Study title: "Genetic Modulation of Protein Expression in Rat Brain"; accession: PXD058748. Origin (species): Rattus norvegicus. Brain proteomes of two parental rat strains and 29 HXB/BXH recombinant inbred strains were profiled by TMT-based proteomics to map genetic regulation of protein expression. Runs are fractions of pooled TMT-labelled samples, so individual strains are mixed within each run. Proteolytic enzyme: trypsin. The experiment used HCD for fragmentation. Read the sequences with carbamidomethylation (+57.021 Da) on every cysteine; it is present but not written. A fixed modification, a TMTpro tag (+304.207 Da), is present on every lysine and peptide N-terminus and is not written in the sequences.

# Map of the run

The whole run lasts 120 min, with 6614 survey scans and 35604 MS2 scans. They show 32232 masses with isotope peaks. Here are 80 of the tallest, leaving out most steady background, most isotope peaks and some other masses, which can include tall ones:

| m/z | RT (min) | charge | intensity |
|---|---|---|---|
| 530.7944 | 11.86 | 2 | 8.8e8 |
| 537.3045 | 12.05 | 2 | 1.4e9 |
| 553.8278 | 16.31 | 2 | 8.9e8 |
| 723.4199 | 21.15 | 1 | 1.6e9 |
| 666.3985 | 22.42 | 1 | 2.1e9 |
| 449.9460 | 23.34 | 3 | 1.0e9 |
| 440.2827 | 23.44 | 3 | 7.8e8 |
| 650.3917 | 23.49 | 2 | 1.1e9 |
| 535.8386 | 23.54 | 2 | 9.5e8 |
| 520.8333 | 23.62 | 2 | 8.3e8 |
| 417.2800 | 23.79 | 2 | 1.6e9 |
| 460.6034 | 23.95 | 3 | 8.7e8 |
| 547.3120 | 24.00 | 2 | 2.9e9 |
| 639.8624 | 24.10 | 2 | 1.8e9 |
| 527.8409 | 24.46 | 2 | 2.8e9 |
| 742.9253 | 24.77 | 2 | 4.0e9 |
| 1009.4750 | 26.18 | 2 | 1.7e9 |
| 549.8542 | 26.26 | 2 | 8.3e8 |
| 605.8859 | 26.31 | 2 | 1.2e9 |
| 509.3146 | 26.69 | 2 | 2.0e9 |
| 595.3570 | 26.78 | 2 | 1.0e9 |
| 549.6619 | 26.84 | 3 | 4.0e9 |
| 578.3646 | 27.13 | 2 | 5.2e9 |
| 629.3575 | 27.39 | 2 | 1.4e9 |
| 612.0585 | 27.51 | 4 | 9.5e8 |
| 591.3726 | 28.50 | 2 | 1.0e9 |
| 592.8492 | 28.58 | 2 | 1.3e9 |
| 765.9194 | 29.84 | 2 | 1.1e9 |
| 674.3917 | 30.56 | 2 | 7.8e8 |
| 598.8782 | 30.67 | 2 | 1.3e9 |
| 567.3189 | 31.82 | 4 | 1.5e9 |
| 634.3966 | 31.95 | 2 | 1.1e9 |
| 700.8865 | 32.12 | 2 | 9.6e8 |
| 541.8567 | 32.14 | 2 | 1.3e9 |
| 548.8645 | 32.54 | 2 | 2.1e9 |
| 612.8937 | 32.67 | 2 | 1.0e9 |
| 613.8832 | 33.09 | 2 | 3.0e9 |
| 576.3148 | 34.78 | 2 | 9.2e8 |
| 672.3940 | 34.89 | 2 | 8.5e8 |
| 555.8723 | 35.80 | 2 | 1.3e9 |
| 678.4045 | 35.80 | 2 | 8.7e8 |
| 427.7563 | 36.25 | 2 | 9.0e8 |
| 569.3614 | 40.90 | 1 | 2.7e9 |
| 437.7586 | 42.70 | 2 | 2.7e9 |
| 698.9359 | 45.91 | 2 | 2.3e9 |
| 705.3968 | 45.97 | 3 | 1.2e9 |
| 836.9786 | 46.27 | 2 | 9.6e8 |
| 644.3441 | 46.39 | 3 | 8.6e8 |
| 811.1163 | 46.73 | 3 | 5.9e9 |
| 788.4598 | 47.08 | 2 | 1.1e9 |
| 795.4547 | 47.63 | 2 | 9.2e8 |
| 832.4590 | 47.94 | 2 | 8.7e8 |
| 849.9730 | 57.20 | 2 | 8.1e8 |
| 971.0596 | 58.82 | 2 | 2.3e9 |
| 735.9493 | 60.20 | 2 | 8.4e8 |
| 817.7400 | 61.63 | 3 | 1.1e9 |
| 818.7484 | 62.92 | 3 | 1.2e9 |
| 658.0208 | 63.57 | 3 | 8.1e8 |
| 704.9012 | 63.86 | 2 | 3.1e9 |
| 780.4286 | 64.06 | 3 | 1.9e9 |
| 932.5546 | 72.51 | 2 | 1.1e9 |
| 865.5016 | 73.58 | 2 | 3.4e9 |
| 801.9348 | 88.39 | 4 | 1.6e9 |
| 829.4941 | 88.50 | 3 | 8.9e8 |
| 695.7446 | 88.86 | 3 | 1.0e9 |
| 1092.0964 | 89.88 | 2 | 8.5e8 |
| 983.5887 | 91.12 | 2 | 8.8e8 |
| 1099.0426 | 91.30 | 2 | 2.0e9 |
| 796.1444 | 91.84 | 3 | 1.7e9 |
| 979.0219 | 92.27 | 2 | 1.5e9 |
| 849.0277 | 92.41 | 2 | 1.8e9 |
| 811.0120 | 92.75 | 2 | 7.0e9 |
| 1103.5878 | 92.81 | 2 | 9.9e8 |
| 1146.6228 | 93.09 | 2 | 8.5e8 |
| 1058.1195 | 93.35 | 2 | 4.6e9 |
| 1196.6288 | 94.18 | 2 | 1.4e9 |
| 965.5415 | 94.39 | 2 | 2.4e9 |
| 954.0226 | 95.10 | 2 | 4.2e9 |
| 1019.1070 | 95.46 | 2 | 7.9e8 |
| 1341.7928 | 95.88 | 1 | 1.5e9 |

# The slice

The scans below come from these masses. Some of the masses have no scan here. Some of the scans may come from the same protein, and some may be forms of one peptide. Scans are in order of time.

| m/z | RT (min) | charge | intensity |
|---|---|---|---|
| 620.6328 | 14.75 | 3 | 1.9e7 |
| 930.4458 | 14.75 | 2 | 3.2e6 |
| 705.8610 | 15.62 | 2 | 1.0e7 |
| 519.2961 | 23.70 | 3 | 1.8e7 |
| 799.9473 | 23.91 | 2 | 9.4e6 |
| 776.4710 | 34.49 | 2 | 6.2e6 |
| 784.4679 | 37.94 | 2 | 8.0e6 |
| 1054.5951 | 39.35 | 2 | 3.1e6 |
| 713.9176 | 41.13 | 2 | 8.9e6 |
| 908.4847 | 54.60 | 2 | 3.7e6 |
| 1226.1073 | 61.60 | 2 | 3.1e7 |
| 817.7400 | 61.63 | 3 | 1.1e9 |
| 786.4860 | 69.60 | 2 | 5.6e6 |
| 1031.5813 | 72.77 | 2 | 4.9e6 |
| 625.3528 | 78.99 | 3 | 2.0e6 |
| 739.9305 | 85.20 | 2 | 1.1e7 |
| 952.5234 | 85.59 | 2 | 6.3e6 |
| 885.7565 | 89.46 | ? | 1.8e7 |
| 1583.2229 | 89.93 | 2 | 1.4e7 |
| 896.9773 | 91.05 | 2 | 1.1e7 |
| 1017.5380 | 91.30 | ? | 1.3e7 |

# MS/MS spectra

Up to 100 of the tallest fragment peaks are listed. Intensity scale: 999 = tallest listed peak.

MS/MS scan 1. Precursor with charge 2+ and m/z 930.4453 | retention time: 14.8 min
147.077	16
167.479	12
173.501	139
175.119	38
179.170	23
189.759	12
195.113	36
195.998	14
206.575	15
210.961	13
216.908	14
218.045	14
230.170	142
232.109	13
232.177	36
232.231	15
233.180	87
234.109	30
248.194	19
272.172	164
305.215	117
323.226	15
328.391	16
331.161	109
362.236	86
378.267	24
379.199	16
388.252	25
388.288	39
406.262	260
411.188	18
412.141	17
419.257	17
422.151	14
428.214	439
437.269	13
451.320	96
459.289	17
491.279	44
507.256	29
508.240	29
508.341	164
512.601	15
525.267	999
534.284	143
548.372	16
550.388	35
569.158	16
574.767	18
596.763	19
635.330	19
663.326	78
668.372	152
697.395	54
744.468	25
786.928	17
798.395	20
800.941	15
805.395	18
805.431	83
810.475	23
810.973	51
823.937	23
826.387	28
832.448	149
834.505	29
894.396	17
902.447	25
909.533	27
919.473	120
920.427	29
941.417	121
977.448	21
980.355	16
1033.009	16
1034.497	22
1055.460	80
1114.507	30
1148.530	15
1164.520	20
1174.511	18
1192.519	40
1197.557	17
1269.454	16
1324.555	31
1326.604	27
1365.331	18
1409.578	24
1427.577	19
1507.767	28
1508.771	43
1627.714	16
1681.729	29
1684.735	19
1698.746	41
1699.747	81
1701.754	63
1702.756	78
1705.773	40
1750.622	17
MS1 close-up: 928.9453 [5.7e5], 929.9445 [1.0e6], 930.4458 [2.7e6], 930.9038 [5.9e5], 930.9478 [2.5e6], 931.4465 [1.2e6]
Peak labels:
305.215	whole tag
362.236	b1
412.141	internal NHC
419.257	b2
451.320	y1
508.341	y2
534.284	b3
596.763	b8++
635.330	a4
663.326	b4
668.372	y3
798.395	a5
805.431	y4
826.387	b5
902.447	y5-NH3
919.473	y5
941.417	b6
1034.497	y6
1055.460	b7
1164.520	a8
1174.511	b8-H2O
1192.519	b8
1197.557	y7
1326.604	y8
1409.578	b10
Candidates:
- GGDEYDNHCGK, 0.99
Protein: Cation-dependent mannose-6-phosphate receptor (M6pr, Q6AY20)

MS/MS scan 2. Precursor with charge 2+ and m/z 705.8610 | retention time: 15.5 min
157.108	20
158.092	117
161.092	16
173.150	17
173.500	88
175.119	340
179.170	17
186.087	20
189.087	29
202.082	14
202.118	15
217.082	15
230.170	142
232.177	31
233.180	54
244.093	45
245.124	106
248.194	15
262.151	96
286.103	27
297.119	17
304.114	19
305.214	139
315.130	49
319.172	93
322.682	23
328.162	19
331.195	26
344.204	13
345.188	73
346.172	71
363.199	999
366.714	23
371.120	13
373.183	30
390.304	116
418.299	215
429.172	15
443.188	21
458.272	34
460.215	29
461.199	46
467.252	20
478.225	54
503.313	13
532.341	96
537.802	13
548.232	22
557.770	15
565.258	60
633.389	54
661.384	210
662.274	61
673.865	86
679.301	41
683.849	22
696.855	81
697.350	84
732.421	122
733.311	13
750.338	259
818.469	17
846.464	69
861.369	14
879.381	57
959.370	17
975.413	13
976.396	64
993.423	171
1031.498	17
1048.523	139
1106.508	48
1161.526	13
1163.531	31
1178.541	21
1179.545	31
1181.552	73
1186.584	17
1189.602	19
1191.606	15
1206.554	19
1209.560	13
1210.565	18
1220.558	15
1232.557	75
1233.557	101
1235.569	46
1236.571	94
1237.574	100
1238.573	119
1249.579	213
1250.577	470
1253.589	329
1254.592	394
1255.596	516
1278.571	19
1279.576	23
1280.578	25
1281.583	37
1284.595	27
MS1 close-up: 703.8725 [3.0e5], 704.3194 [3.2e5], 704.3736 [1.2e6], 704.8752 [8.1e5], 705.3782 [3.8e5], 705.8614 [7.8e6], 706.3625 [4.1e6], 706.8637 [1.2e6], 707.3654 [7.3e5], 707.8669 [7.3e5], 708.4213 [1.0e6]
Peak labels:
157.108	y1-H2O
158.092	y1-NH3
161.092	internal TS-CO
175.119	y1
186.087	internal AN
189.087	internal TS
202.082	internal NS
217.082	internal DT
244.093	internal NE
245.124	y2-NH3
262.151	y2
286.103	internal SDT-H2O
297.119	internal NEA-H2O
304.114	internal SDT
305.214	whole tag
315.130	internal NEA
345.188	y3-H2O
346.172	y3-NH3
363.199	y3
390.304	a1
418.299	b1
429.172	internal NEAN
460.215	y4-H2O
461.199	y4-NH3
478.225	y4
532.341	b2
548.232	y5-NH3
565.258	y5
633.389	a3
661.384	b3
662.274	y6-NH3
679.301	y6
696.855	parent-H2O++
697.350	parent-NH3++
732.421	b4
733.311	y7-NH3
750.338	y7
818.469	a5
846.464	b5
861.369	y8-H2O
879.381	y8
975.413	y9-H2O
976.396	y9-NH3
993.423	y9
1031.498	b7-NH3
1048.523	b7
Candidates:
- LNEANSDTSR, 0.99
Protein: Ran-binding protein 3 (Ranbp3, A0A8I5ZVI9)

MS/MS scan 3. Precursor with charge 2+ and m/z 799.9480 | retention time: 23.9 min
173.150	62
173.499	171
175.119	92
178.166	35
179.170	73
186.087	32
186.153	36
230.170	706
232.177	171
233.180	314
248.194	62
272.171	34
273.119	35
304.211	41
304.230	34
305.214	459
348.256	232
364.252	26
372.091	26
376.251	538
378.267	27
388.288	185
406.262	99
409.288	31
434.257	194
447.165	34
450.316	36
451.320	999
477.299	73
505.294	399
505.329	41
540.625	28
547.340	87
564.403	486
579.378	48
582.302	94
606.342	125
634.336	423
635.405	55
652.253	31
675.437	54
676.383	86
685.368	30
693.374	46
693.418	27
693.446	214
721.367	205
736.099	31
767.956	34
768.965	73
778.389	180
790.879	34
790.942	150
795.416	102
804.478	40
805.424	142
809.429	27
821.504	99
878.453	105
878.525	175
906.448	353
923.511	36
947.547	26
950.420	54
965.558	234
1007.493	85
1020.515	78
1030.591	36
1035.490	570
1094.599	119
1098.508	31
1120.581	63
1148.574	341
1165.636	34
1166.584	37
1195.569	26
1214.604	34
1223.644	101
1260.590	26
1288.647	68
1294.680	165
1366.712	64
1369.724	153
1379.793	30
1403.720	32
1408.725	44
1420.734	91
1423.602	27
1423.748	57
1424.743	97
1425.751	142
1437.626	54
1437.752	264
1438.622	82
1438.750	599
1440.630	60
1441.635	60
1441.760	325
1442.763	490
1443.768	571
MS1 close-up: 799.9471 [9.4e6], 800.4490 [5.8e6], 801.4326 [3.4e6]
Peak labels:
186.087	internal GQ
273.119	internal SGQ
305.214	whole tag
348.256	a1
376.251	b1
451.320	y1
477.299	a2
505.294	b2
564.403	y2
606.342	a3
634.336	b3
675.437	y3-H2O
693.374	a4
693.446	y3
721.367	b4
778.389	b5
790.942	parent-H2O++
804.478	y4-NH3
821.504	y4
878.453	a6
878.525	y5
906.448	b6
947.547	y6-H2O
965.558	y6
1007.493	a7
1035.490	b7
1094.599	y7
1120.581	a8
1148.574	b8
1223.644	y8
Candidates:
- AEESGQELK, 0.99
Protein: Nuclear mitotic apparatus protein 1 (Numa1, F1LW91)

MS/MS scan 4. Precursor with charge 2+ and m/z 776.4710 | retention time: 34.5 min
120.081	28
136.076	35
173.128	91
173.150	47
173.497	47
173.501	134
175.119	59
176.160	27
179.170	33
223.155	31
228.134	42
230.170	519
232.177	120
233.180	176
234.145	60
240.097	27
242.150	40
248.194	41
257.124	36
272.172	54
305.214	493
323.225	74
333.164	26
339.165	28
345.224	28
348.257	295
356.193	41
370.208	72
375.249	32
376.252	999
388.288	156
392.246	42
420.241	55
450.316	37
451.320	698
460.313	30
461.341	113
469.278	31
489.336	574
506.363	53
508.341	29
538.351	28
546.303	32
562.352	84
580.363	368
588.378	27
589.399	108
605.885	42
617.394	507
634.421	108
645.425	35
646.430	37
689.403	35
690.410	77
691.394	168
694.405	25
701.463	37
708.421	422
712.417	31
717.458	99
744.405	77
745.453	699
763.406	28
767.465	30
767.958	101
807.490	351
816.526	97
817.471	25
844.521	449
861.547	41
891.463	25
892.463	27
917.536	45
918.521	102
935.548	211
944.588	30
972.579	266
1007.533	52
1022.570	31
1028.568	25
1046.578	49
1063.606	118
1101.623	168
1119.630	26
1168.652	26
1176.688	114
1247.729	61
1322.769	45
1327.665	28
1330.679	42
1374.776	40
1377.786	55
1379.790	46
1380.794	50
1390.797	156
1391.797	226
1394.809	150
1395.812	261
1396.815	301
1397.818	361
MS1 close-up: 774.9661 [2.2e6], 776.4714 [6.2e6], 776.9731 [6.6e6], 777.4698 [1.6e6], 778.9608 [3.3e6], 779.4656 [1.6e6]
Peak labels:
228.134	internal QV
242.150	internal LQ
257.124	internal QQ
305.214	whole tag
348.257	a1
356.193	internal QQV
370.208	internal LQQ
376.252	b1
451.320	y1
461.341	a2
469.278	internal LQQV
489.336	b2
562.352	y2-H2O
580.363	y2
589.399	a3
617.394	b3
690.410	y3-H2O
691.394	y3-NH3
708.421	y3
717.458	a4
745.453	b4
767.465	parent-H2O++
767.958	parent-NH3++
807.490	y4
816.526	a5
844.521	b5
917.536	y5-H2O
918.521	y5-NH3
935.548	y5
944.588	a6
972.579	b6
1046.578	y6-NH3
1063.606	y6
1101.623	b7
1176.688	y7
Candidates:
- ALQQVQEK, 0.99
Protein: Nuclear mitotic apparatus protein 1 (Numa1, F1LW91)

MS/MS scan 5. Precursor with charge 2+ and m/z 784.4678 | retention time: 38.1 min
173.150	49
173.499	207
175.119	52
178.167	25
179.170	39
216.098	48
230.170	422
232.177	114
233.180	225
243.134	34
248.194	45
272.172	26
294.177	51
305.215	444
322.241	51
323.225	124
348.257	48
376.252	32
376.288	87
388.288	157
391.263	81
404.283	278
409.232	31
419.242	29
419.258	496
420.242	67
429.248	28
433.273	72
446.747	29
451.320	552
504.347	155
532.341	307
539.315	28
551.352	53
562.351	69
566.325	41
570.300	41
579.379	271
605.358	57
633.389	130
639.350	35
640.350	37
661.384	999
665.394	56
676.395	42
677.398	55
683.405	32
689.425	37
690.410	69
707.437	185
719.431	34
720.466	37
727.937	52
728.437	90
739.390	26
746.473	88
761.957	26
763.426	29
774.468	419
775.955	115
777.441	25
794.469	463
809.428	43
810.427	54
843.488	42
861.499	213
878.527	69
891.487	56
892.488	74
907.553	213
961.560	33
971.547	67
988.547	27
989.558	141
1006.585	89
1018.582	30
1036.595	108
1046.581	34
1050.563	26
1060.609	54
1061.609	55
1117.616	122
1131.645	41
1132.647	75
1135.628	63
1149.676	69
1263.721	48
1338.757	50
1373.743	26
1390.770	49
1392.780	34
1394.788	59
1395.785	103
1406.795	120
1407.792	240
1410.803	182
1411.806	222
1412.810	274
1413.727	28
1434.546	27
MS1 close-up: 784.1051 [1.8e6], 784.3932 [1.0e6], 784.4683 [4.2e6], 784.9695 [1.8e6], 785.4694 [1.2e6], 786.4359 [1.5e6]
Peak labels:
216.098	internal SQ
243.134	internal LE
305.215	whole tag
391.263	a1
419.258	b1
451.320	y1
504.347	a2
532.341	b2
562.351	y2-NH3
579.379	y2
633.389	a3
661.384	b3
689.425	y3-H2O
690.410	y3-NH3
707.437	y3
746.473	a4
774.468	b4
775.955	parent-NH3++
777.441	y4-NH3
794.469	y4
843.488	b5-H2O
861.499	b5
907.553	y5
961.560	a6
971.547	b6-H2O
989.558	b6
1018.582	y6-H2O
1036.595	y6
1117.616	b7
1132.647	y7-NH3
1149.676	y7
Candidates:
- NLEISQQK, 0.99
Protein: 3'-5' RNA helicase YTHDC2 (Ythdc2, A0A8I5ZKH1)

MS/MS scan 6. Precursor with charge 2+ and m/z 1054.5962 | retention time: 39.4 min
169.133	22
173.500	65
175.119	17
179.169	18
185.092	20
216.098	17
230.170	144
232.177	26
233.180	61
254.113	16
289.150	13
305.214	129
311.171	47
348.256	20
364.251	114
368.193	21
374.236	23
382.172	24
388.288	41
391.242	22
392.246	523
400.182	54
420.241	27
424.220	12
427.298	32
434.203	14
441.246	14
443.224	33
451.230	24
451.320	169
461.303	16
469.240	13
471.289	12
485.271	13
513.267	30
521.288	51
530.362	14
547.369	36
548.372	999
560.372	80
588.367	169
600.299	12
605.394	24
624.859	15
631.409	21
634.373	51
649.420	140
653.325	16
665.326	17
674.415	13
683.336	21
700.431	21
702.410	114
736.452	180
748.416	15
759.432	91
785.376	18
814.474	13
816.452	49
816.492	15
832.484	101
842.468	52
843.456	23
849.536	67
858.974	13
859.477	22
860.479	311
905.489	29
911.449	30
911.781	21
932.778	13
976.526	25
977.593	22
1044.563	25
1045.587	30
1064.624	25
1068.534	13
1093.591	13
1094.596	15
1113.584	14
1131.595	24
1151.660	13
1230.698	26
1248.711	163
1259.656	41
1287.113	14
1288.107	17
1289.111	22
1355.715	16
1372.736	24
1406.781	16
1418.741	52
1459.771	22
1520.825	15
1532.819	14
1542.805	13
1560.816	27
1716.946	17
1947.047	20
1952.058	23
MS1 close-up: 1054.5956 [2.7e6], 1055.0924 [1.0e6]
Peak labels:
185.092	internal PS
216.098	internal SQ
305.214	whole tag
311.171	internal PVN
364.251	a1
368.193	internal PVNG
392.246	b1
400.182	internal PSSQ
451.320	y1
461.303	a2
469.240	internal PVNGT
471.289	b2-H2O
513.267	internal PSSQL
530.362	y2-H2O
548.372	y2
560.372	a3
588.367	b3
600.299	internal PSSQLS
624.859	y9++
631.409	y3-H2O
649.420	y3
674.415	a4
702.410	b4
736.452	y4
759.432	b5
832.484	a6
842.468	b6-H2O
843.456	b6-NH3
849.536	y5
858.974	y14++
859.477	y14++ isotope
860.479	b6
977.593	y6
1044.563	b8
1045.587	parent-H2O++
1064.624	y7
1113.584	b9-H2O
1131.595	b9
1151.660	y8
1230.698	y9-H2O
1248.711	y9
1259.656	b10
1355.715	b11-NH3
1372.736	b11
1406.781	y11
1459.771	b12
1520.825	y12
1532.819	a13
1542.805	b13-H2O
1560.816	b13
1716.946	y14
Candidates:
- SPVNGTPSSQLSTPK, 0.99
Protein: Serine/threonine-protein kinase DCLK2 (Dclk2, Q5MPA9)

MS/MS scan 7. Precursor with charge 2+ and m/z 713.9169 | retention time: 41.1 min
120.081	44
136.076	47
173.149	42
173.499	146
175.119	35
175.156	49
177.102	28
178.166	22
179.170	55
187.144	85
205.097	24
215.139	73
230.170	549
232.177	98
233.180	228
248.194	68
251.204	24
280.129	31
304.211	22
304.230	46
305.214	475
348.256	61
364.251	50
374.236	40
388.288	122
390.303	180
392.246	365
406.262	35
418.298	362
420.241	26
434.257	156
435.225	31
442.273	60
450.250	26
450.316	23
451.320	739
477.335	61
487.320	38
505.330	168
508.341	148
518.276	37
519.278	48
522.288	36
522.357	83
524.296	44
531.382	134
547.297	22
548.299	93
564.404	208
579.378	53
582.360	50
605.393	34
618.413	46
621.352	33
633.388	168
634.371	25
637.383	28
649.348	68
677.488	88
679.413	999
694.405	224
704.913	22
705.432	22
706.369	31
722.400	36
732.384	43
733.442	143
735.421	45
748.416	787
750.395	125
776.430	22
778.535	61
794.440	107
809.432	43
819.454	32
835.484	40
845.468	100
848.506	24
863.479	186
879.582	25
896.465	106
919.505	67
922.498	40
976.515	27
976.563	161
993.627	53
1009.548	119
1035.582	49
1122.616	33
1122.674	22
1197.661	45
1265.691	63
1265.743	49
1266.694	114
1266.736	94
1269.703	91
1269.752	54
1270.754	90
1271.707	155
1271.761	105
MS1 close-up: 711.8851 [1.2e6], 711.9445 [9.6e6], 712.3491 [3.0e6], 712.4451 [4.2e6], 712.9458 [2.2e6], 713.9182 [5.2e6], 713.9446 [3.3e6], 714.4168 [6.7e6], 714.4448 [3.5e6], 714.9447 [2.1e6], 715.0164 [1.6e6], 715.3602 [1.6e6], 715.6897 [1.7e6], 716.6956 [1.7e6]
Peak labels:
305.214	whole tag
364.251	a1
392.246	b1
451.320	y1
477.335	a2
487.320	b2-H2O
505.330	b2
582.360	y2
605.393	a3
633.388	b3
679.413	y3
704.913	parent-H2O++
748.416	b4
776.430	y4-H2O
794.440	y4
845.468	b5
922.498	y5
976.515	b6
1035.582	y6
Candidates:
- SLQDPMK, 0.99
Protein: Islet cell autoantigen 1 (Ica1, Q63054)

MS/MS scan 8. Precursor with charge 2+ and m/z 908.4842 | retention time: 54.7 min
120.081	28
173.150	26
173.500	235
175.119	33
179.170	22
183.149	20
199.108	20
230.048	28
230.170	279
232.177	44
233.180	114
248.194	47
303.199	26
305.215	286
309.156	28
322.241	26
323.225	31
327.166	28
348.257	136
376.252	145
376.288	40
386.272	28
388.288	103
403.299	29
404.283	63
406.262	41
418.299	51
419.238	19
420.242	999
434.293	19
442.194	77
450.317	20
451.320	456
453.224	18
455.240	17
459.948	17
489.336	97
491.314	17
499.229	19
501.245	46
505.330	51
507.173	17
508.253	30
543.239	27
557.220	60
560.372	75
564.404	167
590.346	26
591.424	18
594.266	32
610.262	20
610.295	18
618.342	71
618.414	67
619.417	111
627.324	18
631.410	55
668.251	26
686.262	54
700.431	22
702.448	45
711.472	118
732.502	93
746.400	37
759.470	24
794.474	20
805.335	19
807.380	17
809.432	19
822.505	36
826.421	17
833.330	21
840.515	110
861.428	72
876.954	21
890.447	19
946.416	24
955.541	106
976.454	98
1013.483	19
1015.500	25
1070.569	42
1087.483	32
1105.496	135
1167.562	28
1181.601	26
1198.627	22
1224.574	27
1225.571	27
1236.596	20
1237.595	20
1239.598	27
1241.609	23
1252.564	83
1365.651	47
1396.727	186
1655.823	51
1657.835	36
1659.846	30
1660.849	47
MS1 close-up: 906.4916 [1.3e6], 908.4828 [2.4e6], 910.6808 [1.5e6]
Peak labels:
120.081	immonium F
199.108	internal PT
305.215	whole tag
309.156	internal PTQ-H2O
327.166	internal PTQ
420.242	b1
434.293	y1-NH3
442.194	internal PTQD
451.320	y1
507.173	internal DDEF
557.220	internal PTQDD
564.404	y2
590.346	a3
618.342	b3
686.262	internal PTQDDE
711.472	y3
746.400	b4
822.505	y4-H2O
840.515	y4
861.428	b5
955.541	y5
976.454	b6
1070.569	y6
1087.483	b7-H2O
1105.496	b7
1181.601	y7-NH3
1198.627	y7
1224.574	a8
1225.571	a8 isotope
1252.564	b8
1365.651	b9
1396.727	y9
Candidates:
- DPTQDDEFLK, 0.99
Protein: PNMA family member 8A (Pnma8a, A0ABK0LV36)

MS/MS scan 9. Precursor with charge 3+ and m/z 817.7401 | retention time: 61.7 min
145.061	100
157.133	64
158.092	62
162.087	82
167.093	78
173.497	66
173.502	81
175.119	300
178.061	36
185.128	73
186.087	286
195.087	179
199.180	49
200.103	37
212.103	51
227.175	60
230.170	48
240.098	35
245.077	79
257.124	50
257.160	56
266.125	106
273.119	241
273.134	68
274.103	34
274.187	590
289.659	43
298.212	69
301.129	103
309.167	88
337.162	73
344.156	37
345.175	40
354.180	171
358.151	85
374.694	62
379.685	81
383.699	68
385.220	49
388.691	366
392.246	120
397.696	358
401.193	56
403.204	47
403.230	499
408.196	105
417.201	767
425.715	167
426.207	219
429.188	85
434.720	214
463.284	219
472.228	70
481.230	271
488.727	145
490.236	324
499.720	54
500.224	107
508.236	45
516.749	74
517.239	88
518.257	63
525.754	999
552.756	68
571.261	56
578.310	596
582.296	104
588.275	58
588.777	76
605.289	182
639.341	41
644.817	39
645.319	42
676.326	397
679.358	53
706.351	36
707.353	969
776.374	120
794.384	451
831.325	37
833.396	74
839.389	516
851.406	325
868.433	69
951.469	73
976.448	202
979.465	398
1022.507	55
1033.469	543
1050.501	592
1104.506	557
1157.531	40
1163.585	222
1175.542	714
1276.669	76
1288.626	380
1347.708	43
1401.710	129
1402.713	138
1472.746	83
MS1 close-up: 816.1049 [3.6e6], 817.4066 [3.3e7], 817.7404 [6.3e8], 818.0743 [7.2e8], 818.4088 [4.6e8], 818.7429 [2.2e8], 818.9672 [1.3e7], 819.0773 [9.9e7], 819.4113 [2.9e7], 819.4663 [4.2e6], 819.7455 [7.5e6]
Peak labels:
145.061	internal SG
157.133	internal AL-CO
158.092	y1-NH3
167.093	internal GH-CO
175.119	y1
185.128	internal AL
186.087	internal GQ
195.087	internal GH
199.180	internal LL-CO
200.103	internal QA
227.175	internal LL
245.077	internal DE
257.124	internal GQA
257.160	y2-NH3
266.125	internal AGH
273.119	internal SGQ
273.134	internal HY-CO
274.103	internal ESG
274.187	y2
298.212	internal ALL
301.129	internal HY
337.162	internal AAGH
344.156	internal SGQA
358.151	internal GHY
385.220	y3-H2O
392.246	b1
403.230	y3
429.188	internal AGHY
463.284	b2
488.727	y8++
508.236	y9-H2O++
517.239	y9++
518.257	y4
552.756	y10++
578.310	b3
588.275	y11++
588.777	y11++ isotope
605.289	y5
644.817	y12++
645.319	y12++ isotope
676.326	y6
679.358	a4
707.353	b4
776.374	b5-H2O
794.384	b5
833.396	b6-H2O
839.389	y7
851.406	b6
951.469	a7
976.448	y8
979.465	b7
1022.507	a8
1033.469	y9
1050.501	b8
1104.506	y10
1157.531	y11-H2O
1163.585	b9
1175.542	y11
1276.669	b10
1288.626	y12
1347.708	b11
1401.710	y13
1402.713	y13 isotope
1472.746	y14
Candidates:
- SADESGQALLAAGHYASDEVR, 0.99
Protein: Spectrin alpha chain, non-erythrocytic 1 (Sptan1, P16086)

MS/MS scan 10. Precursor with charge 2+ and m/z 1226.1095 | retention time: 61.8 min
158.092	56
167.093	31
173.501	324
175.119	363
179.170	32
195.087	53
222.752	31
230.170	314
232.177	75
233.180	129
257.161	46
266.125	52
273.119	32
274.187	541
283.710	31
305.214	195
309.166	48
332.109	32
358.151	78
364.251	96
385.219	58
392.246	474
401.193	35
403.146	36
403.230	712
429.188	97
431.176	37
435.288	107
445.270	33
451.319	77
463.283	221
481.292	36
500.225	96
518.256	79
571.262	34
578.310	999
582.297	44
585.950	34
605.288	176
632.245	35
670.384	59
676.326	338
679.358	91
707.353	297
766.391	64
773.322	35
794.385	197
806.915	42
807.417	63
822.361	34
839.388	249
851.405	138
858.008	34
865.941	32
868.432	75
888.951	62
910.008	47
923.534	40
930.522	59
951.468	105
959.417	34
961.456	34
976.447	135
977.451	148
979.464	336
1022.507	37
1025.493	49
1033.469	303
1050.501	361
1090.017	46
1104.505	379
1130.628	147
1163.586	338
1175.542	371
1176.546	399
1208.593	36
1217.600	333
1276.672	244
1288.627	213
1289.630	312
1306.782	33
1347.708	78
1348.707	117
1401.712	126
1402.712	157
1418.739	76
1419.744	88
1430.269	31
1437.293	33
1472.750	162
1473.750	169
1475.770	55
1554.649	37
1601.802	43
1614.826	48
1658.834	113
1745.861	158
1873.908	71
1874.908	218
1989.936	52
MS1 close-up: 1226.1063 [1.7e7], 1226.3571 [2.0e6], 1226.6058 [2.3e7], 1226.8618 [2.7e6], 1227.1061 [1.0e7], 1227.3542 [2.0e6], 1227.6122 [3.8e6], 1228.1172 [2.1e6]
Same neutral mass as scan 9, at another charge and at about the same time. The peaks in common include that scan's y7, y8, y9, y10, y11, y12, y13 and y14.
Peak labels:
158.092	y1-NH3
167.093	internal GH-CO
175.119	y1
195.087	internal GH
257.161	y2-NH3
266.125	internal AGH
273.119	internal SGQ
274.187	y2
305.214	whole tag
332.109	internal DES
358.151	internal GHY
364.251	a1
385.219	y3-H2O
392.246	b1
403.146	internal ADES
403.230	y3
429.188	internal AGHY
431.176	internal SDEV
435.288	a2
445.270	b2-H2O
463.283	b2
518.256	y4
578.310	b3
605.288	y5
676.326	y6
679.358	a4
707.353	b4
766.391	a5
794.385	b5
806.915	b14++
807.417	b14++ isotope
822.361	y7-NH3
839.388	y7
851.405	b6
951.468	a7
959.417	y8-NH3
961.456	b7-H2O
976.447	y8
977.451	y8 isotope
979.464	b7
1022.507	a8
1033.469	y9
1050.501	b8
1104.505	y10
1163.586	b9
1175.542	y11
1176.546	y11 isotope
1217.600	parent-NH3++
1276.672	b10
1288.627	y12
1289.630	y12 isotope
1347.708	b11
1348.707	b11 isotope
1401.712	y13
1402.712	y13 isotope
1418.739	b12
1419.744	b12 isotope
1472.750	y14
1473.750	y14 isotope
1475.770	b13
1873.908	y18
Candidates:
- SADESGQALLAAGHYASDEVR, 0.99
Protein: Spectrin alpha chain, non-erythrocytic 1 (Sptan1, P16086)

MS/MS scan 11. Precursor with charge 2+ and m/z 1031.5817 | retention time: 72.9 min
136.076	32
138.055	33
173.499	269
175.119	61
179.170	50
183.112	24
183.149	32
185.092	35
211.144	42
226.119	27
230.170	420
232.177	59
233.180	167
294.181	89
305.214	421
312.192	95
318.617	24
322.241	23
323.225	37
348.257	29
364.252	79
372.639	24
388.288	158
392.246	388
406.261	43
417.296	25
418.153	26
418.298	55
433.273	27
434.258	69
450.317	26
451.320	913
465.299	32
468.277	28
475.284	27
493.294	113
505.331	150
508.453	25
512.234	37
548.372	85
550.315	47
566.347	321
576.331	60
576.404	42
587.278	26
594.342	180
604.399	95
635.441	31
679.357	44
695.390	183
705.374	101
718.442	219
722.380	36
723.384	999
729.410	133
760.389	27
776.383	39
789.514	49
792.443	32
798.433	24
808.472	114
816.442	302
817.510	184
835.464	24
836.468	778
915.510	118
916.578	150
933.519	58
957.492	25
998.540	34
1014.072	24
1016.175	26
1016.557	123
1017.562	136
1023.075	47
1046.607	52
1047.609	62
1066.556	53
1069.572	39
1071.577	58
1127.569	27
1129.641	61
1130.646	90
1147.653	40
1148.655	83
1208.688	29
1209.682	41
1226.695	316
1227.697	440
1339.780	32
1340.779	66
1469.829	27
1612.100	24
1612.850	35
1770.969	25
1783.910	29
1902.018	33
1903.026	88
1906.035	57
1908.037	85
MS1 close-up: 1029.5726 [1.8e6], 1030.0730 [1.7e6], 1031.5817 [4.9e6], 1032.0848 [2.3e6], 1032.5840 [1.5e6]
Peak labels:
136.076	immonium Y
183.149	internal LP-CO
211.144	internal LP
294.181	internal PLT-H2O
305.214	whole tag
312.192	internal PLT
364.252	a1
392.246	b1
451.320	y1
465.299	a2
475.284	b2-H2O
493.294	b2
566.347	y2
576.331	b3-H2O
594.342	b3
695.390	a4
705.374	b4-H2O
723.384	b4
729.410	y3
798.433	y4-H2O
808.472	a5
816.442	y4
836.468	b5
915.510	y5
933.519	b6
998.540	y6-H2O
1016.557	y6
1017.562	y6 isotope
1023.075	parent-NH3++
1046.607	b7
1047.609	b7 isotope
1129.641	y7
1147.653	b8
1208.688	y8-H2O
1209.682	y8-H2O isotope
1226.695	y8
1227.697	y8 isotope
1339.780	y9
Candidates:
- STTELPLTVSYDK, 0.99
Protein: Lipid scramblase CLPTM1L (Clptm1l, A6JUX5)

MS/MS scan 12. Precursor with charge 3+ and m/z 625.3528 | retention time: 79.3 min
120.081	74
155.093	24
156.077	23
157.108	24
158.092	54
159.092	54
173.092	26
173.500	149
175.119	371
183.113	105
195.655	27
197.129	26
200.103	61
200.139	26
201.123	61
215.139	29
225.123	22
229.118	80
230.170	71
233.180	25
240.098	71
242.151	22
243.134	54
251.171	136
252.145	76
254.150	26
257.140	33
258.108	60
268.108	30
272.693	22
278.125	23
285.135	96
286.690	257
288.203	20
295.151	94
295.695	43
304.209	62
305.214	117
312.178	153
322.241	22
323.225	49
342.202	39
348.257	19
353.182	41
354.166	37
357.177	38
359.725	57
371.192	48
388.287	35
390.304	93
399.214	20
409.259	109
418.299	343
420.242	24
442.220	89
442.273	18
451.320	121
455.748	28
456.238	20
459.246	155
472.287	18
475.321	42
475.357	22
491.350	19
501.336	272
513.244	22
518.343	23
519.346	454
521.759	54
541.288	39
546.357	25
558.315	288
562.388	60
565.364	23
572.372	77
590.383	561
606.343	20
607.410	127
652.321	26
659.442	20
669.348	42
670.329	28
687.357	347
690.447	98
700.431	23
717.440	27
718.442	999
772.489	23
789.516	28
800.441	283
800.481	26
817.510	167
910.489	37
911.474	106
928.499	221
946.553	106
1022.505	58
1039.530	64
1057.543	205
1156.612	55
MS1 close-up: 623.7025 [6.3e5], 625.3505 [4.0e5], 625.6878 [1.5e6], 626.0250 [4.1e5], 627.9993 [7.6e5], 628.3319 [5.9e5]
Peak labels:
120.081	immonium F
157.108	y1-H2O
158.092	y1-NH3
173.092	internal TA
175.119	y1
200.103	internal AQ
201.123	internal VE-CO
215.139	internal LE-CO
225.123	internal LE-H2O
229.118	internal VE
240.098	internal EQ-H2O
242.151	internal QL
243.134	internal LE
257.140	internal FH-CO
258.108	internal EQ
285.135	internal FH
295.151	y2-NH3
305.214	whole tag
312.178	y2
342.202	internal LEV
353.182	internal EQL-H2O
357.177	internal QVE
371.192	internal EQL
390.304	a1
418.299	b1
442.220	y3-NH3
455.748	y7-H2O++
456.238	y7-NH3++
459.246	y3
491.350	a2
501.336	b2-H2O
513.244	internal EVFH
519.346	b2
541.288	y4-NH3
558.315	y4
562.388	a3
572.372	b3-H2O
590.383	b3
669.348	y5-H2O
670.329	y5-NH3
687.357	y5
690.447	a4
700.431	b4-H2O
718.442	b4
789.516	a5
800.441	y6
800.481	b5-NH3
817.510	b5
910.489	y7-H2O
911.474	y7-NH3
928.499	y7
946.553	b6
1039.530	y8-H2O
1057.543	y8
1156.612	y9
Candidates:
- LTAQVEQLEVFHR, 0.99
Protein: Nuclear mitotic apparatus protein 1 (Numa1, F1LW91)

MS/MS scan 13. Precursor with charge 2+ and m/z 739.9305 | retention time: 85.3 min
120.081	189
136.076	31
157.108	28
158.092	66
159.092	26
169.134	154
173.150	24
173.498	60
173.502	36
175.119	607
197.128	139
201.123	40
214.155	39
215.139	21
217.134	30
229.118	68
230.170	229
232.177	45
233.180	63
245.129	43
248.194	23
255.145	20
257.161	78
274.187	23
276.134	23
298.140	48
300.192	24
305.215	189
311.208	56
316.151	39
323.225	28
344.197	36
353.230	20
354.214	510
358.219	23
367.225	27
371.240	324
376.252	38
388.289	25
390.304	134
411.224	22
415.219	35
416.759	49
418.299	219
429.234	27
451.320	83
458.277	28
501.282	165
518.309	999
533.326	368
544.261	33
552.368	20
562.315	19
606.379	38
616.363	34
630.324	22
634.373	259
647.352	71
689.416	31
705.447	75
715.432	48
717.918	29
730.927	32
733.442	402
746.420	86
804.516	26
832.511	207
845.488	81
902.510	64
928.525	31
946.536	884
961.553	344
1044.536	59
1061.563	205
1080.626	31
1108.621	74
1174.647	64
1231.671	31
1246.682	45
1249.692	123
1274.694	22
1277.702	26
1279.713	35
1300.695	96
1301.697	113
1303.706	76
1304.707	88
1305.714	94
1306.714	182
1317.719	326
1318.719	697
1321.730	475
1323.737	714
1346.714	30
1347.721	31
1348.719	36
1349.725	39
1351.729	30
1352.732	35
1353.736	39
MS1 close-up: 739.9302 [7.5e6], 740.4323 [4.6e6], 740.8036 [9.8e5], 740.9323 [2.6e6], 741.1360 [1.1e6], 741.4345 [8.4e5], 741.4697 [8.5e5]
Peak labels:
120.081	immonium F
157.108	y1-H2O
158.092	y1-NH3
169.134	internal PV-CO
175.119	y1
197.128	internal PV
201.123	internal TV
217.134	internal FP-CO
229.118	internal VE
245.129	internal FP
257.161	y2-NH3
274.187	y2
298.140	internal DTV-H2O
300.192	internal TVV
305.215	whole tag
316.151	internal DTV
344.197	internal FPV
353.230	y3-H2O
354.214	y3-NH3
371.240	y3
390.304	a1
415.219	internal DTVV
418.299	b1
429.234	internal TVVE
501.282	y4-NH3
518.309	y4
533.326	b2
606.379	a3
616.363	b3-H2O
630.324	y5-NH3
634.373	b3
647.352	y5
705.447	a4
715.432	b4-H2O
730.927	parent-H2O++
733.442	b4
746.420	y6
804.516	a5
832.511	b5
845.488	y7
928.525	y8-H2O
946.536	y8
961.553	b6
1044.536	y9-NH3
1061.563	y9
1080.626	a7
1108.621	b7
Candidates:
- LDTVVEFPVR, 0.99
Protein: Ubiquitin carboxyl-terminal hydrolase 4 (Usp4, B2GUZ1)

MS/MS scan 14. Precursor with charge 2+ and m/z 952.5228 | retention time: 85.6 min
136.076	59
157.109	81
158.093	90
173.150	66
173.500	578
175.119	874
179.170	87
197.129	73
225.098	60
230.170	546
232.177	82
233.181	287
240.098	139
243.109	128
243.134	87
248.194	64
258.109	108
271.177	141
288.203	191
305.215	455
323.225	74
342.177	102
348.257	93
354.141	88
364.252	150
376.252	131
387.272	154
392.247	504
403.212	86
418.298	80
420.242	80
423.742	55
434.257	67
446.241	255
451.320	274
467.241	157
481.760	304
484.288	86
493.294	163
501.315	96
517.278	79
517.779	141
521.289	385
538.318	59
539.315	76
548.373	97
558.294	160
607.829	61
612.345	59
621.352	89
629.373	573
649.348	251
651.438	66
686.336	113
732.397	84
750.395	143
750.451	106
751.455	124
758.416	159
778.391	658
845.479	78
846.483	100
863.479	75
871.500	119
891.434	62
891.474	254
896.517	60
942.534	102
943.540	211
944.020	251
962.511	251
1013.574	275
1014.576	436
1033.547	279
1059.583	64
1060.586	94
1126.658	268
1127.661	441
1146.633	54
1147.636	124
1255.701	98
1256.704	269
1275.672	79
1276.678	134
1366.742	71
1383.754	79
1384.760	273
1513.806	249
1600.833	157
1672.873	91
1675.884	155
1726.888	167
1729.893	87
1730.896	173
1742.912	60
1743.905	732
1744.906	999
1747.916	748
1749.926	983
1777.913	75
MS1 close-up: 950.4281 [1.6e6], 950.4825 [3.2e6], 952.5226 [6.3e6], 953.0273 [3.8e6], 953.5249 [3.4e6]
Peak labels:
157.109	y1-H2O
158.093	y1-NH3
175.119	y1
271.177	y2-NH3
288.203	y2
305.215	whole tag
342.177	internal QNV
364.252	a1
387.272	y3
392.247	b1
484.288	y4-NH3
493.294	a2
501.315	y4
521.289	b2
612.345	y5-NH3
621.352	a3
629.373	y5
649.348	b3
750.395	a4
758.416	y6
778.391	b4
863.479	a5
871.500	y7
891.474	b5
942.534	y8
962.511	b6
1013.574	y9
1033.547	b7
1126.658	y10
1146.633	b8
1255.701	y11
1275.672	b9
1366.742	y12-NH3
1383.754	y12
Candidates:
- SEQEIAALEQNVIR, 0.99
Protein: LRR binding FLII interacting protein 1 (Lrrfip1, A0A8I6A6Y5)

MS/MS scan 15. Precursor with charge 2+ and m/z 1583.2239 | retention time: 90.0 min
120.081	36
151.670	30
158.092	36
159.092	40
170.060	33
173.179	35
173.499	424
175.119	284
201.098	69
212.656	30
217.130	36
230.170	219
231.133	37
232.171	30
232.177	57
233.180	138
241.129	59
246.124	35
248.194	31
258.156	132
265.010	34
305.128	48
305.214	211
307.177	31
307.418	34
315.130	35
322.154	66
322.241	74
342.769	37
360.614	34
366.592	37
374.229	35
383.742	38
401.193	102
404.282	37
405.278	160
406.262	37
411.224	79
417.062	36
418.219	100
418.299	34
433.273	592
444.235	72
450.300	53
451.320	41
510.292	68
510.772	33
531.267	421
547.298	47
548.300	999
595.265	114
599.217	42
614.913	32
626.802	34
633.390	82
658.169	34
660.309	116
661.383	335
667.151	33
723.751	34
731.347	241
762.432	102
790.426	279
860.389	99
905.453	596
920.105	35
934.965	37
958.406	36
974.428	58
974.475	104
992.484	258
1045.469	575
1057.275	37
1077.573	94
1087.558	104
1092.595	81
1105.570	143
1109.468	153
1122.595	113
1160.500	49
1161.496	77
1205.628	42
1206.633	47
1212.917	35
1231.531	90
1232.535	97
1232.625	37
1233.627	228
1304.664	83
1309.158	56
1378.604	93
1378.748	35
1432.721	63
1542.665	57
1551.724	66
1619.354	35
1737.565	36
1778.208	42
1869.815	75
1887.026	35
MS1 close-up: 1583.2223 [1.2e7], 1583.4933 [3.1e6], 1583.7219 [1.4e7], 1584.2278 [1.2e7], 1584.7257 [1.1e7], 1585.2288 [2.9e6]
Peak labels:
120.081	immonium F
158.092	y1-NH3
159.092	immonium W
175.119	y1
258.156	y2-CH4SO
305.128	y2-NH3
305.214	whole tag
315.130	internal ANE
322.154	y2
405.278	a1
433.273	b1
444.235	y3-CH4SO
531.267	b2-NH3
548.300	b2
595.265	y4
633.390	a3
660.309	y5-CH4SO
661.383	b3
731.347	y6-CH4SO
762.432	a4
790.426	b4
860.389	y7-CH4SO
905.453	b5
958.406	y16-NH3++
974.428	y8-CH4SO
974.475	b6-H2O
992.484	b6
1045.469	y9-CH4SO
1077.573	a7
1087.558	b7-H2O
1105.570	b7
1109.468	y9
1160.500	y10-CH4SO
1205.628	a8
1206.633	a8 isotope
1231.531	y11-CH4SO
1232.535	y11-CH4SO isotope
1233.627	b8
1304.664	b9
1378.604	y12-CH4SO
1432.721	b10
Candidates:
- QDLEDSLQAQQYFADANEAESWM(+15.99)R, 0.99
Protein: Spectrin alpha chain, non-erythrocytic 1 (Sptan1, P16086)

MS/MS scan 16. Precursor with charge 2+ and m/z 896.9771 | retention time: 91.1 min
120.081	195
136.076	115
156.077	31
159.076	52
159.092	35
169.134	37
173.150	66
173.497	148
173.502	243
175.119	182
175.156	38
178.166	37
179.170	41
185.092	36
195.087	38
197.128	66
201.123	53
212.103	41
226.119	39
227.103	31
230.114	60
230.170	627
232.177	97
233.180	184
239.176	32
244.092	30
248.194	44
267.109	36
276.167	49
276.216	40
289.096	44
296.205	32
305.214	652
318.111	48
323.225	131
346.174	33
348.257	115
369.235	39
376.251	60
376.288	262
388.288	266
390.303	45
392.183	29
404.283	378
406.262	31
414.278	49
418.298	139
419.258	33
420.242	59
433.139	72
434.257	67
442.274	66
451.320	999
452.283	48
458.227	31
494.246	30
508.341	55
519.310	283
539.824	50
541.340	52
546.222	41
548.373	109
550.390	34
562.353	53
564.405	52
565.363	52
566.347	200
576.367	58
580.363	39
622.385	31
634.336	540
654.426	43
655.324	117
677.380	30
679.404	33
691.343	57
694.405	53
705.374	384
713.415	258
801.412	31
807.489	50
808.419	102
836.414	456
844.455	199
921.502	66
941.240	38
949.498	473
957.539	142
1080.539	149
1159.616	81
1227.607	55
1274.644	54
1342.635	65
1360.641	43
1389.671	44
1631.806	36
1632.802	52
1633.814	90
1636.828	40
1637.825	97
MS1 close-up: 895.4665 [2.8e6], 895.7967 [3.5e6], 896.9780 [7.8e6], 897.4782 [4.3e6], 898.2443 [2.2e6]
Peak labels:
120.081	immonium F
305.214	whole tag
318.111	internal DAM
376.288	a1
404.283	b1
433.139	internal DDAM
451.320	y1
519.310	b2
566.347	y2
634.336	b3
677.380	a4
705.374	b4
713.415	y3
808.419	a5
836.414	b5
844.455	y4
921.502	a6
949.498	b6
957.539	y5
1080.539	b7
1159.616	y7
1227.607	b8
1274.644	y8
1342.635	b9
1389.671	y9
Candidates:
- VDDAMLMFDK, 0.99
Protein: RNA-binding protein Musashi homolog 1 (Msi1, Q8K3P4)

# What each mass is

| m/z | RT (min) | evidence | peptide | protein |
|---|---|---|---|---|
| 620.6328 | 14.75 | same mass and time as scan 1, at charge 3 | GGDEYDNHCGK | M6pr |
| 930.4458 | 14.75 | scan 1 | GGDEYDNHCGK | M6pr |
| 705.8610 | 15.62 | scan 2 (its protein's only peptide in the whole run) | LNEANSDTSR | Ranbp3 (rests on one peptide) |
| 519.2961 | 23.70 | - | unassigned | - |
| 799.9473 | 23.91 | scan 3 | AEESGQELK | Numa1 |
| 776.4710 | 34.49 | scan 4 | ALQQVQEK | Numa1 |
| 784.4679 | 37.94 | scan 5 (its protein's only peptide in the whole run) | NLEISQQK | Ythdc2 (rests on one peptide) |
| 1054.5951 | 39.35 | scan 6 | SPVNGTPSSQLSTPK | Dclk2 |
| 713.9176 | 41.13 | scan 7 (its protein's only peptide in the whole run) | SLQDPMK | Ica1 (rests on one peptide) |
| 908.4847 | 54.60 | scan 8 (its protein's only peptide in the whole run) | DPTQDDEFLK | Pnma8a (rests on one peptide) |
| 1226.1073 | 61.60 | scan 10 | SADESGQALLAAGHYASDEVR | Sptan1 |
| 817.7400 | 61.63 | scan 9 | SADESGQALLAAGHYASDEVR | Sptan1 |
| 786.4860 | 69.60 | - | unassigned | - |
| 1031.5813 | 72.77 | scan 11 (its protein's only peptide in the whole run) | STTELPLTVSYDK | Clptm1l (rests on one peptide) |
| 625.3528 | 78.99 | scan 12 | LTAQVEQLEVFHR | Numa1 |
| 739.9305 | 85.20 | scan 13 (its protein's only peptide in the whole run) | LDTVVEFPVR | Usp4 (rests on one peptide) |
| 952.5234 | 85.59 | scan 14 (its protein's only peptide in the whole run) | SEQEIAALEQNVIR | Lrrfip1 (rests on one peptide) |
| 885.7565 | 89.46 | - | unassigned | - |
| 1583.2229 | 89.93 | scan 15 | QDLEDSLQAQQYFADANEAESWM(+15.99)R | Sptan1 |
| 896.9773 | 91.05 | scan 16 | VDDAMLMFDK | Msi1 |
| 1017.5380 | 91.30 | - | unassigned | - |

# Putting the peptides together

- Scans 3, 4 and 12: 3 peptides of Nuclear mitotic apparatus protein 1 (Numa1, F1LW91). These scans cover residues 873-880, 1316-1324 and 1527-1539 of its 2106 residues.
- Scans 9, 10 and 15: 2 peptides of Spectrin alpha chain, non-erythrocytic 1 (Sptan1, P16086). These scans cover residues 419-439 and 884-907 of its 2472 residues.